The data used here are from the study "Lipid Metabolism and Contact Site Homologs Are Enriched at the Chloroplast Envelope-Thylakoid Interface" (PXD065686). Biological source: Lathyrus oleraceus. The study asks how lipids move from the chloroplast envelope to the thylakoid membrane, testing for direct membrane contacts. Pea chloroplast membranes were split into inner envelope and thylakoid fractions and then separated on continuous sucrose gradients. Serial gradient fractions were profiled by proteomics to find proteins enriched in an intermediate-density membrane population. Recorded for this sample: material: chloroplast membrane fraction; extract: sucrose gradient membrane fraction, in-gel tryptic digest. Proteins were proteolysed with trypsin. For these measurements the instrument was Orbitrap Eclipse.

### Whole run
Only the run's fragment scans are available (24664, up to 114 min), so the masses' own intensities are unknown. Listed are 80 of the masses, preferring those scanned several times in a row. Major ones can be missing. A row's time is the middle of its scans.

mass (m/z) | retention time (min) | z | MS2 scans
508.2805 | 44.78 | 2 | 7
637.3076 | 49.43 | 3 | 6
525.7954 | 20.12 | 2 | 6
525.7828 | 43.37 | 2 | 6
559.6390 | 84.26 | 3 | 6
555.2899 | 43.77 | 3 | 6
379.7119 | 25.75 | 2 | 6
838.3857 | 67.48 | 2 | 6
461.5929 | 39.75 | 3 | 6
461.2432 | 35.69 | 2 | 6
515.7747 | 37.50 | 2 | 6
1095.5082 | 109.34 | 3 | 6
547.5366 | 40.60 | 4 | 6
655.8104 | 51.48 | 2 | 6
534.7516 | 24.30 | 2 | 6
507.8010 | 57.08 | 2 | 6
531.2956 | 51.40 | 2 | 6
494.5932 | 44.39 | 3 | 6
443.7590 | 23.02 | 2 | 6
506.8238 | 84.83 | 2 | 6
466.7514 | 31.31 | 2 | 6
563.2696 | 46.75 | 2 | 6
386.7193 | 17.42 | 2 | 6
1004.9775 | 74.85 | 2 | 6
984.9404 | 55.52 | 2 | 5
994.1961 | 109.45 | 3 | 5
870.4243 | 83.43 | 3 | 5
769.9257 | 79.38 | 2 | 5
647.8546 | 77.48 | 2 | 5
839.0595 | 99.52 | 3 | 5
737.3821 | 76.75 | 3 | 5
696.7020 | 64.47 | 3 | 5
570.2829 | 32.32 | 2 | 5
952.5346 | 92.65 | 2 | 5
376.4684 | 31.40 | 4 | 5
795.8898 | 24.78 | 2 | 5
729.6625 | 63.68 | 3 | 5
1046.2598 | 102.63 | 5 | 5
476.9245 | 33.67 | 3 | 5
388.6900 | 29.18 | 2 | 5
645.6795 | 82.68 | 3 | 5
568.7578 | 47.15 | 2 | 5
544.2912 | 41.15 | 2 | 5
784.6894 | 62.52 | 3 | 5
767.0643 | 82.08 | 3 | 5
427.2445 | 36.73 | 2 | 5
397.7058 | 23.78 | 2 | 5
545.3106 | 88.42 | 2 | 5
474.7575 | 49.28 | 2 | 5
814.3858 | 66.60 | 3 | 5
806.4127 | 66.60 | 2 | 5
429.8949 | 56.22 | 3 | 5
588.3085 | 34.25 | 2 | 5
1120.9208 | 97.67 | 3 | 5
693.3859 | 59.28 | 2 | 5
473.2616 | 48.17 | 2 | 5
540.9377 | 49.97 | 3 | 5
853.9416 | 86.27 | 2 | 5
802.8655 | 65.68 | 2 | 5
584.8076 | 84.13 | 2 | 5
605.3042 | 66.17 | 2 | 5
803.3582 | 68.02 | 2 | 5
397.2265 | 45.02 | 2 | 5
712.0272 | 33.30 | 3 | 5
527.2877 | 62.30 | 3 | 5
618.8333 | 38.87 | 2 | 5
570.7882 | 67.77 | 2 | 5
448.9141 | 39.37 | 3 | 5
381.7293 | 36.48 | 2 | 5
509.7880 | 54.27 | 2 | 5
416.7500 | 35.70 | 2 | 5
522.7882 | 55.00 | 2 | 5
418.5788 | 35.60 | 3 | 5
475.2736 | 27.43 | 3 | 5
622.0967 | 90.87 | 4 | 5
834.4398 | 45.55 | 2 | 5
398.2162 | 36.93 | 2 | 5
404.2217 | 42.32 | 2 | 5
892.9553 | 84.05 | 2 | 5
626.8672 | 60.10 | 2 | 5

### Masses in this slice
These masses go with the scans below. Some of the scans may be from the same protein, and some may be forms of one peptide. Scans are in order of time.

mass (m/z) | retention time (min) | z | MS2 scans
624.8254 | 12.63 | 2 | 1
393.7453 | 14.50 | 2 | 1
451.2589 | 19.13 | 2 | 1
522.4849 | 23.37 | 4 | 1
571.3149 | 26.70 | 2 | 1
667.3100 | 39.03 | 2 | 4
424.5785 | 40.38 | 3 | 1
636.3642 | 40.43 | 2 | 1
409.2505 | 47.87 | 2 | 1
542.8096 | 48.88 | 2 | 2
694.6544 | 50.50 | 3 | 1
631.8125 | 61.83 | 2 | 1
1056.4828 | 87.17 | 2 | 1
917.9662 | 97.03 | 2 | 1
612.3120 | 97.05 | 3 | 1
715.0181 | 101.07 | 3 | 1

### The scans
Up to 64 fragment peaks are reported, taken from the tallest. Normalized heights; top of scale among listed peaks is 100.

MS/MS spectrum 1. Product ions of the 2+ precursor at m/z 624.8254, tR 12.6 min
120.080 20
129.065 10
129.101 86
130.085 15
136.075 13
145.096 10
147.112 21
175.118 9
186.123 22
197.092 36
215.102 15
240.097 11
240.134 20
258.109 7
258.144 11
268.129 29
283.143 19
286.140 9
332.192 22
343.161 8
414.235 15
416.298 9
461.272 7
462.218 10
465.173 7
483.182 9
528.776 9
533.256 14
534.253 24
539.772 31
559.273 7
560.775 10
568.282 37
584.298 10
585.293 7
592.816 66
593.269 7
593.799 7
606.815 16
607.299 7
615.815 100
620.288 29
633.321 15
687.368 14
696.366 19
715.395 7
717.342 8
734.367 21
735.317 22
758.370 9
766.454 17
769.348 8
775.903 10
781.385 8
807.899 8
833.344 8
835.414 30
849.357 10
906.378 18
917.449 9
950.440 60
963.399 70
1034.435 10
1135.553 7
Annotation: 615.815 precursor-H2O^2, 129.101 y1-H2O, 950.440 y9, 568.282 y11^2, 539.772 y10^2, 835.414 y8, 534.253 y5, 332.192 y3, 147.112 y1, 734.367 y7, 633.321 y6, 130.085 y1-NH3, 414.235 b4, 258.144 y2-NH3, 917.449 b9, 717.342 y7-NH3, 1135.553 y11, 715.395 b7, 559.273 y11-H2O^2
Candidate sequences:
1) LGKDTTVSDGQK, probability 99%
Source protein: Phosphotransferase (KIW84_046006, A0A9D5AUX6)

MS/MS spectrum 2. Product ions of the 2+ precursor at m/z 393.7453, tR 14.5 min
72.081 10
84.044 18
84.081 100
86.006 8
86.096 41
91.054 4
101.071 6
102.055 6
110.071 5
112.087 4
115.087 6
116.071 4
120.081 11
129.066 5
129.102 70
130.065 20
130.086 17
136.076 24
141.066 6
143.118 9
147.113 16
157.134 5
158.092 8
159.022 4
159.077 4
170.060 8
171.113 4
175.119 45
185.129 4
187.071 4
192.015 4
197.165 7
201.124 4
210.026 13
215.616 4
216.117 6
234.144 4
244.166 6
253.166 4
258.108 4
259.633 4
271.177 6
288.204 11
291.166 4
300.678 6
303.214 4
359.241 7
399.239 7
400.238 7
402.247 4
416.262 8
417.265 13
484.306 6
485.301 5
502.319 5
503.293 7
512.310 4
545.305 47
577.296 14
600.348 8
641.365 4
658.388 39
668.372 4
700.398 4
Annotation: 84.081 imm(K-NH3), 545.305 y5, 175.119 y1, 86.096 imm(L/I), 658.388 y6, 84.044 imm(E-H2O), 288.204 y2, 158.092 y1-NH3, 359.241 y3, 271.177 y2-NH3, 102.055 imm(E), 112.087 imm(R-NH3), 641.365 y6-NH3, 258.108 int(GEA)
Candidate sequences:
1) KLGEAIR, probability 99%
Source protein: Protein SLOW GREEN 1, chloroplastic (KIW84_061846, A0A9D5A511)

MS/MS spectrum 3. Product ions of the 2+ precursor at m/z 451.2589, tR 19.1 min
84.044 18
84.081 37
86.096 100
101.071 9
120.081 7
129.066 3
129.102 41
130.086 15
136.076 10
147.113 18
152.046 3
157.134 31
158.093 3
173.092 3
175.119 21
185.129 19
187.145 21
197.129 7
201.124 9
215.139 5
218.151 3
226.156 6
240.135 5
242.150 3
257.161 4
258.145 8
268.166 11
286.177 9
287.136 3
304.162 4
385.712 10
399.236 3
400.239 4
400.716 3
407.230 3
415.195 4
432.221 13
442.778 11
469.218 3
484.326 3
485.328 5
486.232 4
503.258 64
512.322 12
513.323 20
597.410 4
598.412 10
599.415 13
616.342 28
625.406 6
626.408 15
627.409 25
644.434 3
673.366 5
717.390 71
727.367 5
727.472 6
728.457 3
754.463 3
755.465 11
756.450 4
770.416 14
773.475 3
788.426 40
Annotation: 86.096 imm(L/I), 717.390 y6, 503.258 y4, 788.426 y7, 157.134 a2, 616.342 y5, 175.119 y1, 187.145 int(TL-CO), 185.129 b2, 84.044 imm(E-H2O), 770.416 y7-H2O, 432.221 y3, 268.166 b3-H2O, 385.712 y7-H2O^2, 101.071 imm(Q), 286.177 b3, 197.129 int(TL-H2O), 215.139 int(TL), 486.232 y4-NH3, 304.162 y2, 415.195 y3-NH3, 158.093 y1-NH3, 173.092 int(AT), 287.136 y2-NH3
Candidate sequences:
1) IATLAQER, probability 99%
Source protein: Protein phosphatase (KIW84_024655, A0A9D5B9M5)

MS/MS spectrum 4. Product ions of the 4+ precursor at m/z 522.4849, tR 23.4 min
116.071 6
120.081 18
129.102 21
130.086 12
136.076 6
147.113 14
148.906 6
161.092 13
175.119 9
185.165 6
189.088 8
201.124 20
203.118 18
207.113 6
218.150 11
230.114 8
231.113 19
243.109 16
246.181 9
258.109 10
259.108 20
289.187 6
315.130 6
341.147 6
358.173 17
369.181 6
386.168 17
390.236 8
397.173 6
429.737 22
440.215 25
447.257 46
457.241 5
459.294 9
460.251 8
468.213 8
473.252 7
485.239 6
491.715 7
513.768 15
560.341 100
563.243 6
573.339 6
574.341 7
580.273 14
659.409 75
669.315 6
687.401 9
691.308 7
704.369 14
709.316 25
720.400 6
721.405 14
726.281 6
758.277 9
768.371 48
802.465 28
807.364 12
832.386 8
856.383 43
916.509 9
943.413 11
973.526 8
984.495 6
Annotation: 129.102 y1-H2O, 147.113 y1, 130.086 y1-NH3, 459.294 y4, 687.401 y6, 246.181 y2, 758.277 b14^2, 397.173 b4-CH4SO
Candidate sequences:
1) TPDM(ox)SAM(ox)HHDSSADLNVVK, probability 90%
Source protein: Phosphotransferase (KIW84_046006, A0A9D5AUX6)

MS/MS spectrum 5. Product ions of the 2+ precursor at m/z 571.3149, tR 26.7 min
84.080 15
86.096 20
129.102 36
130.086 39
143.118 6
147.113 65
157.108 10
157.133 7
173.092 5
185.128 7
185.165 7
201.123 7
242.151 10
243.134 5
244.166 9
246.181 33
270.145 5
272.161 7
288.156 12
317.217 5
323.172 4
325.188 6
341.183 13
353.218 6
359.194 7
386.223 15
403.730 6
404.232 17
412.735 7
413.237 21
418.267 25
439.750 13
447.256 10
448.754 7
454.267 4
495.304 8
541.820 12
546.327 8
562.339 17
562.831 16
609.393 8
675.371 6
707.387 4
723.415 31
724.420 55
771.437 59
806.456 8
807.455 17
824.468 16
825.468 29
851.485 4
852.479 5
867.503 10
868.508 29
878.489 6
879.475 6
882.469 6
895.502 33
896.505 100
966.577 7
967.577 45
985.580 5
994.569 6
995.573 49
Annotation: 147.113 y1, 771.437 y7, 130.086 y1-NH3, 129.102 y1-H2O, 86.096 imm(L/I), 84.080 imm(K-NH3), 386.223 y7^2, 447.256 y4, 242.151 b3, 546.327 y5, 272.161 int(VTA), 882.469 y8-H2O, 325.188 int(PQV)
Candidate sequences:
1) AGLEPQVTAQK, probability 99%
Source protein: Protein phosphatase (KIW84_024655, A0A9D5B9M5)
Probable co-eluting peptide: RPIQLDTAVK, charge 2, m/z 570.84; its peaks: 246.181 y2, 317.217 y3, 418.267 y4, 495.304 b4, 723.415 b6, 824.468 b7, 895.502 b8, 994.569 b9

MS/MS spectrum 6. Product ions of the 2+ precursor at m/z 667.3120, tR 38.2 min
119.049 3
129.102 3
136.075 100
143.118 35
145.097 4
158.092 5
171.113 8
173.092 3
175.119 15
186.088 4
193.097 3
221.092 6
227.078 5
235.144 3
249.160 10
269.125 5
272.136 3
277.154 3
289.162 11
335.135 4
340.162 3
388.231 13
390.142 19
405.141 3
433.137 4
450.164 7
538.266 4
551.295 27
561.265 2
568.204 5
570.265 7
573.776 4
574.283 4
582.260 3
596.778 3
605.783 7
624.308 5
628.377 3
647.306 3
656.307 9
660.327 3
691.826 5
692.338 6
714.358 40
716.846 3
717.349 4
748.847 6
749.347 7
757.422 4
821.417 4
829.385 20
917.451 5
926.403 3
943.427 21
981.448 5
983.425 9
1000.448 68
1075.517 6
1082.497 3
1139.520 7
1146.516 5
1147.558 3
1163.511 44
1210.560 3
Annotation: 136.075 imm(Y), 1000.448 y8, 1163.511 y9, 714.358 y5, 143.118 a2, 551.295 y4, 943.427 y7, 829.385 y6, 175.119 y1, 388.231 y3, 289.162 y2, 983.425 y8-NH3, 171.113 b2, 450.164 int(YGND), 221.092 int(YG), 158.092 y1-NH3, 335.135 int(YGN), 272.136 y2-NH3, 926.403 y7-NH3, 582.260 y9^2, 193.097 int(YG-CO)
Candidate sequences:
1) AVYGNDYYVNR, probability 99%
Source protein: soluble epoxide hydrolase (KIW84_040947, A0A9D4XA83)

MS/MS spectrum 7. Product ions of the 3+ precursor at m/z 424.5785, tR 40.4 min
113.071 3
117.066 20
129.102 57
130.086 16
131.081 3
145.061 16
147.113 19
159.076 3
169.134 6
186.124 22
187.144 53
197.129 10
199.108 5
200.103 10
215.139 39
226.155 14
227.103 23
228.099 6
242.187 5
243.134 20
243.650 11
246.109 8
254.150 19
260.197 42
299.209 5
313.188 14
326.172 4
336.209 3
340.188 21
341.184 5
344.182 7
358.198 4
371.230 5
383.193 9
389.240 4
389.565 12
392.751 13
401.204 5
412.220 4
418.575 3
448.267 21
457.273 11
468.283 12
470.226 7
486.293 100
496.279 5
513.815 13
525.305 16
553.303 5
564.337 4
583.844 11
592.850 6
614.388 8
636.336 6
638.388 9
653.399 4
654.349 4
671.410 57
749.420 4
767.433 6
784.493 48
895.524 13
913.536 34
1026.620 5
Annotation: 486.293 y4, 671.410 y6, 129.102 y1-H2O, 187.144 int(TL-CO), 784.493 y7, 260.197 y2, 215.139 int(TL), 913.536 y8, 227.103 int(PE), 186.124 int(GK), 340.188 int(PEL), 448.267 y8-H2O^2, 117.066 a2, 243.134 int(LE), 147.113 y1, 130.086 y1-NH3, 145.061 b2, 226.155 int(KP), 392.751 y7^2, 895.524 y8-H2O, 513.815 y9^2, 468.283 y4-H2O, 583.844 y11-H2O^2, 457.273 y8^2, 243.650 y4^2, 197.129 int(TL-H2O), 246.109 b3, 614.388 y5, 344.182 int(TLE), 470.226 b5-H2O, 228.099 b3-H2O, 592.850 y11^2, 341.184 b4-H2O, 1026.620 y9, 299.209 int(LGK), 242.187 y2-H2O, 371.230 y3-H2O, 401.204 int(GTLE), 199.108 int(PE-CO), 389.240 y3, 412.220 int(GKPE), 653.399 y6-H2O, 326.172 int(TLE-H2O), 564.337 y10^2, 418.575 precursor-H2O^3, 159.076 int(GT), 131.081 int(GT-CO), 336.209 y6^2
Candidate sequences:
1) SGTLELGKPELK, probability 99%
Source protein: Variant 2 (KIW84_060966, A0A9D4W1M5)

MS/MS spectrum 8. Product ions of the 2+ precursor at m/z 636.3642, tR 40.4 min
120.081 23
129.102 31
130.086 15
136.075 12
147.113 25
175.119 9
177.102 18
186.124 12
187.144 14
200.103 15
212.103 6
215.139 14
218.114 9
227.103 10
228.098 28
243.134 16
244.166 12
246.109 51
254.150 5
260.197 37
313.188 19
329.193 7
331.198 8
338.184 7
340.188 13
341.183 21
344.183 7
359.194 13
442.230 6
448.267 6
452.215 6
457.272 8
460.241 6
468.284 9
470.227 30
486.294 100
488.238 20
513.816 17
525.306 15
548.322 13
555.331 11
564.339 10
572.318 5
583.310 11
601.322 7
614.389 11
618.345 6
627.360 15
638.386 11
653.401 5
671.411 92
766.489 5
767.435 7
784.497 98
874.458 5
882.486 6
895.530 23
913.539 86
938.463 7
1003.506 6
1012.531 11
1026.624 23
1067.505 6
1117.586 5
Same neutral mass as scan 7, at another charge and at about the same time. Recurring here: that scan's y5, y6, y7, y8, y8^2, y9, y9^2 and y10^2.
Annotation: 486.294 y4, 784.497 y7, 671.411 y6, 913.539 y8, 246.109 b3, 260.197 y2, 129.102 y1-H2O, 470.227 b5-H2O, 228.098 b3-H2O, 147.113 y1, 1026.624 y9, 895.530 y8-H2O, 341.183 b4-H2O, 488.238 b5, 513.816 y9^2, 243.134 int(LE), 627.360 precursor-H2O^2, 130.086 y1-NH3, 215.139 int(TL), 187.144 int(TL-CO), 340.188 int(PEL), 359.194 b4, 186.124 int(GK), 1012.531 b10, 555.331 y10-H2O^2, 614.389 y5, 583.310 b6-H2O, 227.103 int(PE), 564.339 y10^2, 468.284 y4-H2O, 218.114 a3, 331.198 a4, 457.272 y8^2, 601.322 b6, 344.183 int(TLE), 460.241 a5, 448.267 y8-H2O^2, 766.489 y7-H2O, 653.401 y6-H2O
Candidate sequences:
1) SGTLELGKPELK, probability 99%
Source protein: Variant 2 (KIW84_060966, A0A9D4W1M5)

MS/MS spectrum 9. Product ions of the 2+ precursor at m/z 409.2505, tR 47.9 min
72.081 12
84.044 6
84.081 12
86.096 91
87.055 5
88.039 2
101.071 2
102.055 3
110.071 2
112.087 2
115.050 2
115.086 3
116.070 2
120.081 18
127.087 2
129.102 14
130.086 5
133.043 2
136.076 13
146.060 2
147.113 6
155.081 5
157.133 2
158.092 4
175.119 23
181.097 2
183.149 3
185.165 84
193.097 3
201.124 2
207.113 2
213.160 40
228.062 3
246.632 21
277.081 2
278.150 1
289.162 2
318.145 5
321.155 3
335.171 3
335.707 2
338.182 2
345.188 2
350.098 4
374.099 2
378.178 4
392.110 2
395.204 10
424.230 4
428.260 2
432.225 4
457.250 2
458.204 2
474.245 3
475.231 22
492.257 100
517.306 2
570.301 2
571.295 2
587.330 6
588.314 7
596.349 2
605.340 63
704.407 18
Annotation: 492.257 y4, 86.096 imm(L/I), 185.165 a2, 605.340 y5, 213.160 b2, 175.119 y1, 475.231 y4-NH3, 246.632 y4^2, 704.407 y6, 136.076 imm(Y), 72.081 imm(V), 395.204 y3, 588.314 y5-NH3, 318.145 int(PGY), 155.081 int(PG), 158.092 y1-NH3, 378.178 y3-NH3, 321.155 y2-NH3, 474.245 y4-H2O, 338.182 y2, 127.087 int(PG-CO), 112.087 imm(R-NH3)
Candidate sequences:
1) IVLPGYR, probability 99%
Source protein: Signal peptidase complex subunit 3 (KIW84_055731, A0A9D4WYY2)

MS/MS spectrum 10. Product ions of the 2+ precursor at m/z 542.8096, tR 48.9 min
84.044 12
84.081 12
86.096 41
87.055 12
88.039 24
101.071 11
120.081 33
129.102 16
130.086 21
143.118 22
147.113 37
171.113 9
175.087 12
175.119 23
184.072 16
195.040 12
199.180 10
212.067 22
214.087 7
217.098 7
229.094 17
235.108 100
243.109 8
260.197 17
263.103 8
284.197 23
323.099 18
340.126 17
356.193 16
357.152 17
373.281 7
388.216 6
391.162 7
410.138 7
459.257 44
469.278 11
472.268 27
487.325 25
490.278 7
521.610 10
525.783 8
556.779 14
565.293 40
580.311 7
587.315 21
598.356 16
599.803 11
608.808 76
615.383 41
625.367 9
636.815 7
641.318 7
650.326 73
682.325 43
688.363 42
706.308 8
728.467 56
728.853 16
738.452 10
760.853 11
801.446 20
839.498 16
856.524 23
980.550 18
Annotation: 728.467 y6, 86.096 imm(L/I), 615.383 y5, 147.113 y1, 487.325 y4, 856.524 y7, 212.067 b2-NH3, 130.086 y1-NH3, 260.197 y2, 340.126 b3-NH3, 357.152 b3, 229.094 b2, 356.193 int(NQL), 129.102 y1-H2O, 839.498 y7-NH3, 598.356 y5-NH3, 87.055 a1, 84.044 imm(Q-NH3), 84.081 imm(K-NH3), 469.278 int(LQNL), 101.071 imm(Q), 373.281 y3
Candidate sequences:
1) NNQLQNLIK, probability 99%
Source protein: Strictosidine synthase conserved region domain-containing protein (KIW84_013723, A0A9D5GY75)
Probable co-eluting peptide: GILLTGAPGTGK, charge 2, m/z 542.82; its peaks: 171.113 b2, 284.197 b3, 459.257 y5, 587.315 y7, 688.363 y8, 801.446 y9

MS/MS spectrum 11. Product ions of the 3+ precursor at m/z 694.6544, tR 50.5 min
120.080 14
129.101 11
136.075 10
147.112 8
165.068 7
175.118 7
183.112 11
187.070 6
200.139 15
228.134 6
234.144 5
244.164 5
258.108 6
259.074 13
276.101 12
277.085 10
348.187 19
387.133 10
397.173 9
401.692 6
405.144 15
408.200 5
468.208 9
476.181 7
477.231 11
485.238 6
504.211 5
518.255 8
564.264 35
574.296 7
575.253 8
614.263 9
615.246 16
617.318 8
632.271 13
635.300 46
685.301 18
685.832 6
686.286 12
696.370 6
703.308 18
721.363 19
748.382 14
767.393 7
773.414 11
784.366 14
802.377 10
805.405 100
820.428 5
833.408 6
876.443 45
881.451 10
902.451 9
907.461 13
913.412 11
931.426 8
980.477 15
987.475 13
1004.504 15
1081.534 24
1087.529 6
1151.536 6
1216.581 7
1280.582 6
Annotation: 805.405 y9, 635.300 y7, 876.443 y10, 564.264 y6, 348.187 y4, 703.308 b7, 685.301 b7-H2O, 615.246 b6-NH3, 200.139 a2, 405.144 int(EM(ox)Q), 1004.504 y11, 748.382 y8, 784.366 b8-H2O, 632.271 b6, 259.074 int(EM(ox)-H2O), 987.475 y11-NH3, 686.286 b7-NH3, 276.101 int(M(ox)Q), 913.412 b9-H2O, 129.101 y1-H2O, 477.231 y5, 802.377 b8, 277.085 int(EM(ox)), 387.133 int(EM(ox)Q-H2O), 397.173 b4-NH3, 468.208 b5-NH3, 614.263 b6-H2O, 147.112 y1, 931.426 b9, 1216.581 y13-CH4SO, 476.181 int(EM(ox)QA), 1280.582 y13, 1151.536 y12, 258.108 int(ADA), 187.070 int(AD), 228.134 b2, 485.238 b5, 234.144 y2, 504.211 int(VEM(ox)Q)
Candidate sequences:
1) QVADAM(ox)AVEM(ox)QAGLASEGGSK, probability 99%
Source protein: Phosphotransferase (KIW84_046006, A0A9D5AUX6)

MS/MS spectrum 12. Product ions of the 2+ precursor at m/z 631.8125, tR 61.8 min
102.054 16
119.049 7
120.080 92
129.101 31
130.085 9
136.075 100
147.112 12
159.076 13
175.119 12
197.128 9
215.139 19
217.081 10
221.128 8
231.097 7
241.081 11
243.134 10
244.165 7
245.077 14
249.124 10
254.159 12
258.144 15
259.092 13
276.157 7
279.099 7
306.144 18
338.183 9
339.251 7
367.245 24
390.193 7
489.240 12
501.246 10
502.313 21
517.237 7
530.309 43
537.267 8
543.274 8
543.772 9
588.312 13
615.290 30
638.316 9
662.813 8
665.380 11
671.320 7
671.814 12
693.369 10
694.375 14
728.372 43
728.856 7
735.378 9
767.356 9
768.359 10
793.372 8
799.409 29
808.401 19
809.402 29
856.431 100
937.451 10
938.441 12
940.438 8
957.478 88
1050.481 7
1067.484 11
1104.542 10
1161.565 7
Annotation: 136.075 imm(Y), 856.431 y7, 120.080 imm(F), 957.478 y8, 728.372 y5, 615.290 y4, 799.409 y6, 306.144 b3, 159.076 b2, 175.119 y1, 1104.542 y9, 249.124 int(FT), 501.246 y3, 543.772 y9-H2O^2, 338.183 y2, 221.128 int(FT-CO), 517.237 b6-H2O, 1161.565 y10
Candidate sequences:
1) TGFTGALNYYR, probability 99%
Source protein: soluble epoxide hydrolase (KIW84_040947, A0A9D4XA83)
Probable co-eluting peptide: RPIYYDEEIEESTKETFNEK, charge 4, m/z 630.80; its peaks: 147.112 y1, 254.159 b2, 276.157 y2, 367.245 b3, 530.309 b4, 537.267 y4, 638.316 y5, 693.369 b5, 767.356 y6, 808.401 b6

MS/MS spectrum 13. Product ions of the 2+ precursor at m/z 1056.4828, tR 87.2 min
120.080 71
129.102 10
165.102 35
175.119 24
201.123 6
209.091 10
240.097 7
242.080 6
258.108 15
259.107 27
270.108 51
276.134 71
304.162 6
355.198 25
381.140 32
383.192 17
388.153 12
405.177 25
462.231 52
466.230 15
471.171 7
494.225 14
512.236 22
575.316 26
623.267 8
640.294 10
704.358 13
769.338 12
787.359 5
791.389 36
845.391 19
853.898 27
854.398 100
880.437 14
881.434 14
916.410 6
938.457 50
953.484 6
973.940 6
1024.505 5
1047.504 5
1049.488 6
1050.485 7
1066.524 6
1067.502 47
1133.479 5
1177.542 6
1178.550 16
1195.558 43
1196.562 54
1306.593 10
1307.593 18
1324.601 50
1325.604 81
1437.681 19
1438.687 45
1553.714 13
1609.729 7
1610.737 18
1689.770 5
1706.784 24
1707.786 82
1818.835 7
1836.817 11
Annotation: 854.398 y15^2+i, 1325.604 y11+i, 276.134 b2, 120.080 imm(F), 1196.562 y10+i, 462.231 y4, 270.108 int(PGD), 938.457 y8, 1324.601 y11, 1067.502 y9, 1438.687 y12+i, 1195.558 y10, 791.389 y7, 259.107 b2-NH3, 853.898 y15^2, 575.316 y5, 405.177 b3, 175.119 y1, 512.236 int(PGDIE), 845.391 y15-NH3^2, 1437.681 y12, 1307.593 y11-H2O+i, 1610.737 y14+i, 383.192 int(PGDI), 1178.550 y10-H2O+i, 258.108 int(QE), 704.358 y6, 388.153 b3-NH3, 640.294 int(PGDIEQ), 1306.593 y11-H2O, 1609.729 y14, 1050.485 y9-H2O+i, 240.097 int(QE-H2O), 1049.488 y9-H2O, 916.410 b8, 973.940 y17-NH3^2, 1177.542 y10-H2O, 304.162 y2, 787.359 b7, 1689.770 y15-NH3
Candidate sequences:
1) FQEPGDIEQEFSEIGTER at M+1, probability 99%
Source protein: soluble epoxide hydrolase (KIW84_040947, A0A9D4XA83)

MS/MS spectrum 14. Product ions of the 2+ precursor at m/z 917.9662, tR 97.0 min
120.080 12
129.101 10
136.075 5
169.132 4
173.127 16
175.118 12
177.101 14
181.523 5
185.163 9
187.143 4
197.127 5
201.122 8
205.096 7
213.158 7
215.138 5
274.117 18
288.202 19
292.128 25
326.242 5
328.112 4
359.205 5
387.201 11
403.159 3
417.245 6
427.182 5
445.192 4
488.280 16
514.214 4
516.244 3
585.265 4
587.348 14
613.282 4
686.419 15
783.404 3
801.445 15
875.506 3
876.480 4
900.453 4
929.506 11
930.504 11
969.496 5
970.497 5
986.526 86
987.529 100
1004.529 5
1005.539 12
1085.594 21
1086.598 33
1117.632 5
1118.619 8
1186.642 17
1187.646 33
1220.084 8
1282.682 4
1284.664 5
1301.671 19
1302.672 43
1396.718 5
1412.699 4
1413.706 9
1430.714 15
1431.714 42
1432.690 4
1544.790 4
Annotation: 987.529 y9+i, 986.526 y9, 292.128 b3, 1085.594 y10, 1301.671 y12, 288.202 y2, 274.117 b3-H2O, 1186.642 y11, 488.280 y4, 173.127 int(SI-CO), 801.445 y7, 686.419 y6, 1430.714 y13, 177.101 a2, 587.348 y5, 175.118 y1, 120.080 imm(F), 387.201 b4-H2O, 930.504 y8+i, 929.506 y8, 201.122 int(SI), 205.096 b2, 417.245 y3, 970.497 y9-NH3+i, 969.496 y9-NH3, 1412.699 y13-H2O, 445.192 int(SIED), 516.244 b5-H2O
Candidate sequences:
1) GFSIEDTVGQDVVAELR, probability 99%
Source protein: Phosphotransferase (KIW84_046006, A0A9D5AUX6)

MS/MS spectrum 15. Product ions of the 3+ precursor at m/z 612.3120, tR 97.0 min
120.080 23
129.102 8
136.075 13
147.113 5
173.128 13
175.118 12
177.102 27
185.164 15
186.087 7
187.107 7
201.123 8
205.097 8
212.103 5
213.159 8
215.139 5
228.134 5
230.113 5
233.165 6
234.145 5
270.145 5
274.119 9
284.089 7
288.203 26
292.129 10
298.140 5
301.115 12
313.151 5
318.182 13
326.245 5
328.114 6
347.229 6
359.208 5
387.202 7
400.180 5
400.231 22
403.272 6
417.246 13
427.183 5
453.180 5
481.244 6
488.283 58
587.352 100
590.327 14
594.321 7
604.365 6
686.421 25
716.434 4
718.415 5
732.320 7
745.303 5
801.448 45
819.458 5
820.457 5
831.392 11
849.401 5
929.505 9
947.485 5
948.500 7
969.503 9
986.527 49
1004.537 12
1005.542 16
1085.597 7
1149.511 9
Same neutral mass as scan 14, at another charge and at about the same time. Shared peaks include scan 14's y3, y4, y5, y6, y7, y8, y9 and y10.
Annotation: 587.352 y5, 488.283 y4, 986.527 y9, 801.448 y7, 177.102 a2, 288.203 y2, 686.421 y6, 120.080 imm(F), 417.246 y3, 173.128 int(SI-CO), 175.118 y1, 301.115 int(GQD), 831.392 b8-H2O, 292.129 b3, 969.503 y9-NH3, 929.505 y8, 1149.511 b11, 274.119 b3-H2O, 201.123 int(SI), 205.097 b2, 186.087 int(GQ), 732.320 b7-H2O, 387.202 b4-H2O, 1085.597 y10, 849.401 b8, 400.180 int(VGQD)
Candidate sequences:
1) GFSIEDTVGQDVVAELR, probability 99%
Source protein: Phosphotransferase (KIW84_046006, A0A9D5AUX6)
Probable co-eluting peptide: VLLLNYIGGATNSGILSK, charge 3, m/z 611.69; its peaks: 147.113 y1, 213.159 b2, 234.145 y2, 326.245 b3, 347.229 y3, 604.365 y6, 716.434 b6, 718.415 y7, 819.458 y8, 1004.537 y11

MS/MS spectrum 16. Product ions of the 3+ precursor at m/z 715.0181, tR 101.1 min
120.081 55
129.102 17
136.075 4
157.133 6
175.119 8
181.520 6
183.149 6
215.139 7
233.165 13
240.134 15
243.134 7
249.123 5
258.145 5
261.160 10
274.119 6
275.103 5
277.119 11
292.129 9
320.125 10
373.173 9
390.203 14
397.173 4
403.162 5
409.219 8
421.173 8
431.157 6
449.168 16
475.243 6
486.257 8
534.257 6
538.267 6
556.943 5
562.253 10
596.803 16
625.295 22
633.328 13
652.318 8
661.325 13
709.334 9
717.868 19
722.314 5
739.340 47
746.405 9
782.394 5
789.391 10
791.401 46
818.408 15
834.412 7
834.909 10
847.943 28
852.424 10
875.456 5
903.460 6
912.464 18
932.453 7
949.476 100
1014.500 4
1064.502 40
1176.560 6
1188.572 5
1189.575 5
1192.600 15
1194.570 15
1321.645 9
Annotation: 949.476 y8, 120.081 imm(F), 739.340 y6, 791.401 y13^2, 1064.502 y9, 847.943 y14^2, 625.295 y5, 717.868 y12^2, 912.464 y15^2, 596.803 y10^2, 449.168 b4, 240.134 int(EK-H2O), 1192.600 y10, 1194.570 b10, 390.203 int(FEL), 233.165 int(LF-CO), 661.325 y11^2, 277.119 int(FE), 320.125 b3, 562.253 b5, 261.160 int(LF), 852.424 y7, 1321.645 y11, 373.173 int(EKD), 292.129 a3, 486.257 int(LEKD), 409.219 y3, 652.318 y11-H2O^2, 175.119 y1, 421.173 a4, 215.139 int(EL-CO), 932.453 y8-NH3, 834.412 y7-H2O, 243.134 int(EL), 475.243 y8^2, 538.267 y4, 903.460 y15-H2O^2, 534.257 a5, 431.157 b4-H2O, 1176.560 b10-H2O, 249.123 int(FE-CO), 258.145 int(EK), 782.394 y13-H2O^2, 722.314 y6-NH3, 136.075 imm(Y)
Candidate sequences:
1) N(deam)GFELFLEKDPLNSEAYR, probability 98%
Source protein: Protein SLOW GREEN 1, chloroplastic (KIW84_061846, A0A9D5A511)

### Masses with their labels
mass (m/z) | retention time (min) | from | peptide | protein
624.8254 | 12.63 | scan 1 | LGKDTTVSDGQK | Phosphotransferase (A0A9D5AUX6)
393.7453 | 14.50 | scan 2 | KLGEAIR | Protein SLOW GREEN 1, chloroplastic (A0A9D5A511)
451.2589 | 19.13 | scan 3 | IATLAQER | Protein phosphatase (A0A9D5B9M5)
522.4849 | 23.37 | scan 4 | TPDM(ox)SAM(ox)HHDSSADLNVVK | Phosphotransferase (A0A9D5AUX6)
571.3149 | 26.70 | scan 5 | AGLEPQVTAQK | Protein phosphatase (A0A9D5B9M5)
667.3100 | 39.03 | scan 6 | AVYGNDYYVNR | soluble epoxide hydrolase (A0A9D4XA83)
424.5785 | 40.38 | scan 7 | SGTLELGKPELK | Variant 2 (A0A9D4W1M5)
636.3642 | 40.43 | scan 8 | SGTLELGKPELK | Variant 2 (A0A9D4W1M5)
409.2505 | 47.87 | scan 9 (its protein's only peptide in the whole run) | IVLPGYR | Signal peptidase complex subunit 3 (A0A9D4WYY2) (rests on one peptide)
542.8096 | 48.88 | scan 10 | NNQLQNLIK | Strictosidine synthase conserved region domain-containing protein (A0A9D5GY75)
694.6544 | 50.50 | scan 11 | QVADAM(ox)AVEM(ox)QAGLASEGGSK | Phosphotransferase (A0A9D5AUX6)
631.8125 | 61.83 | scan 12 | TGFTGALNYYR | soluble epoxide hydrolase (A0A9D4XA83)
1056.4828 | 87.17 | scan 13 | FQEPGDIEQEFSEIGTER at M+1 | soluble epoxide hydrolase (A0A9D4XA83)
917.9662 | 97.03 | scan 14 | GFSIEDTVGQDVVAELR | Phosphotransferase (A0A9D5AUX6)
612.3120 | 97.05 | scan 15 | GFSIEDTVGQDVVAELR | Phosphotransferase (A0A9D5AUX6)
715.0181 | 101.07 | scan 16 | N(deam)GFELFLEKDPLNSEAYR | Protein SLOW GREEN 1, chloroplastic (A0A9D5A511)

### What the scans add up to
- Scans 1, 4, 11, 14 and 15: 4 peptides of Phosphotransferase (KIW84_046006, A0A9D5AUX6). These scans cover residues 57-77, 196-212, 357-375 and 421-432 of its 500 residues.
- Scans 2 and 16: 2 peptides of Protein SLOW GREEN 1, chloroplastic (KIW84_061846, A0A9D5A511). These scans cover residues 174-180 and 214-231 of its 362 residues.
- Scans 3 and 5: 2 peptides of Protein phosphatase (KIW84_024655, A0A9D5B9M5). These scans cover residues 386-404 of its 446 residues.
- Scans 6, 12 and 13: 3 peptides of soluble epoxide hydrolase (KIW84_040947, A0A9D4XA83). These scans cover residues 181-209 and 260-270 of its 355 residues.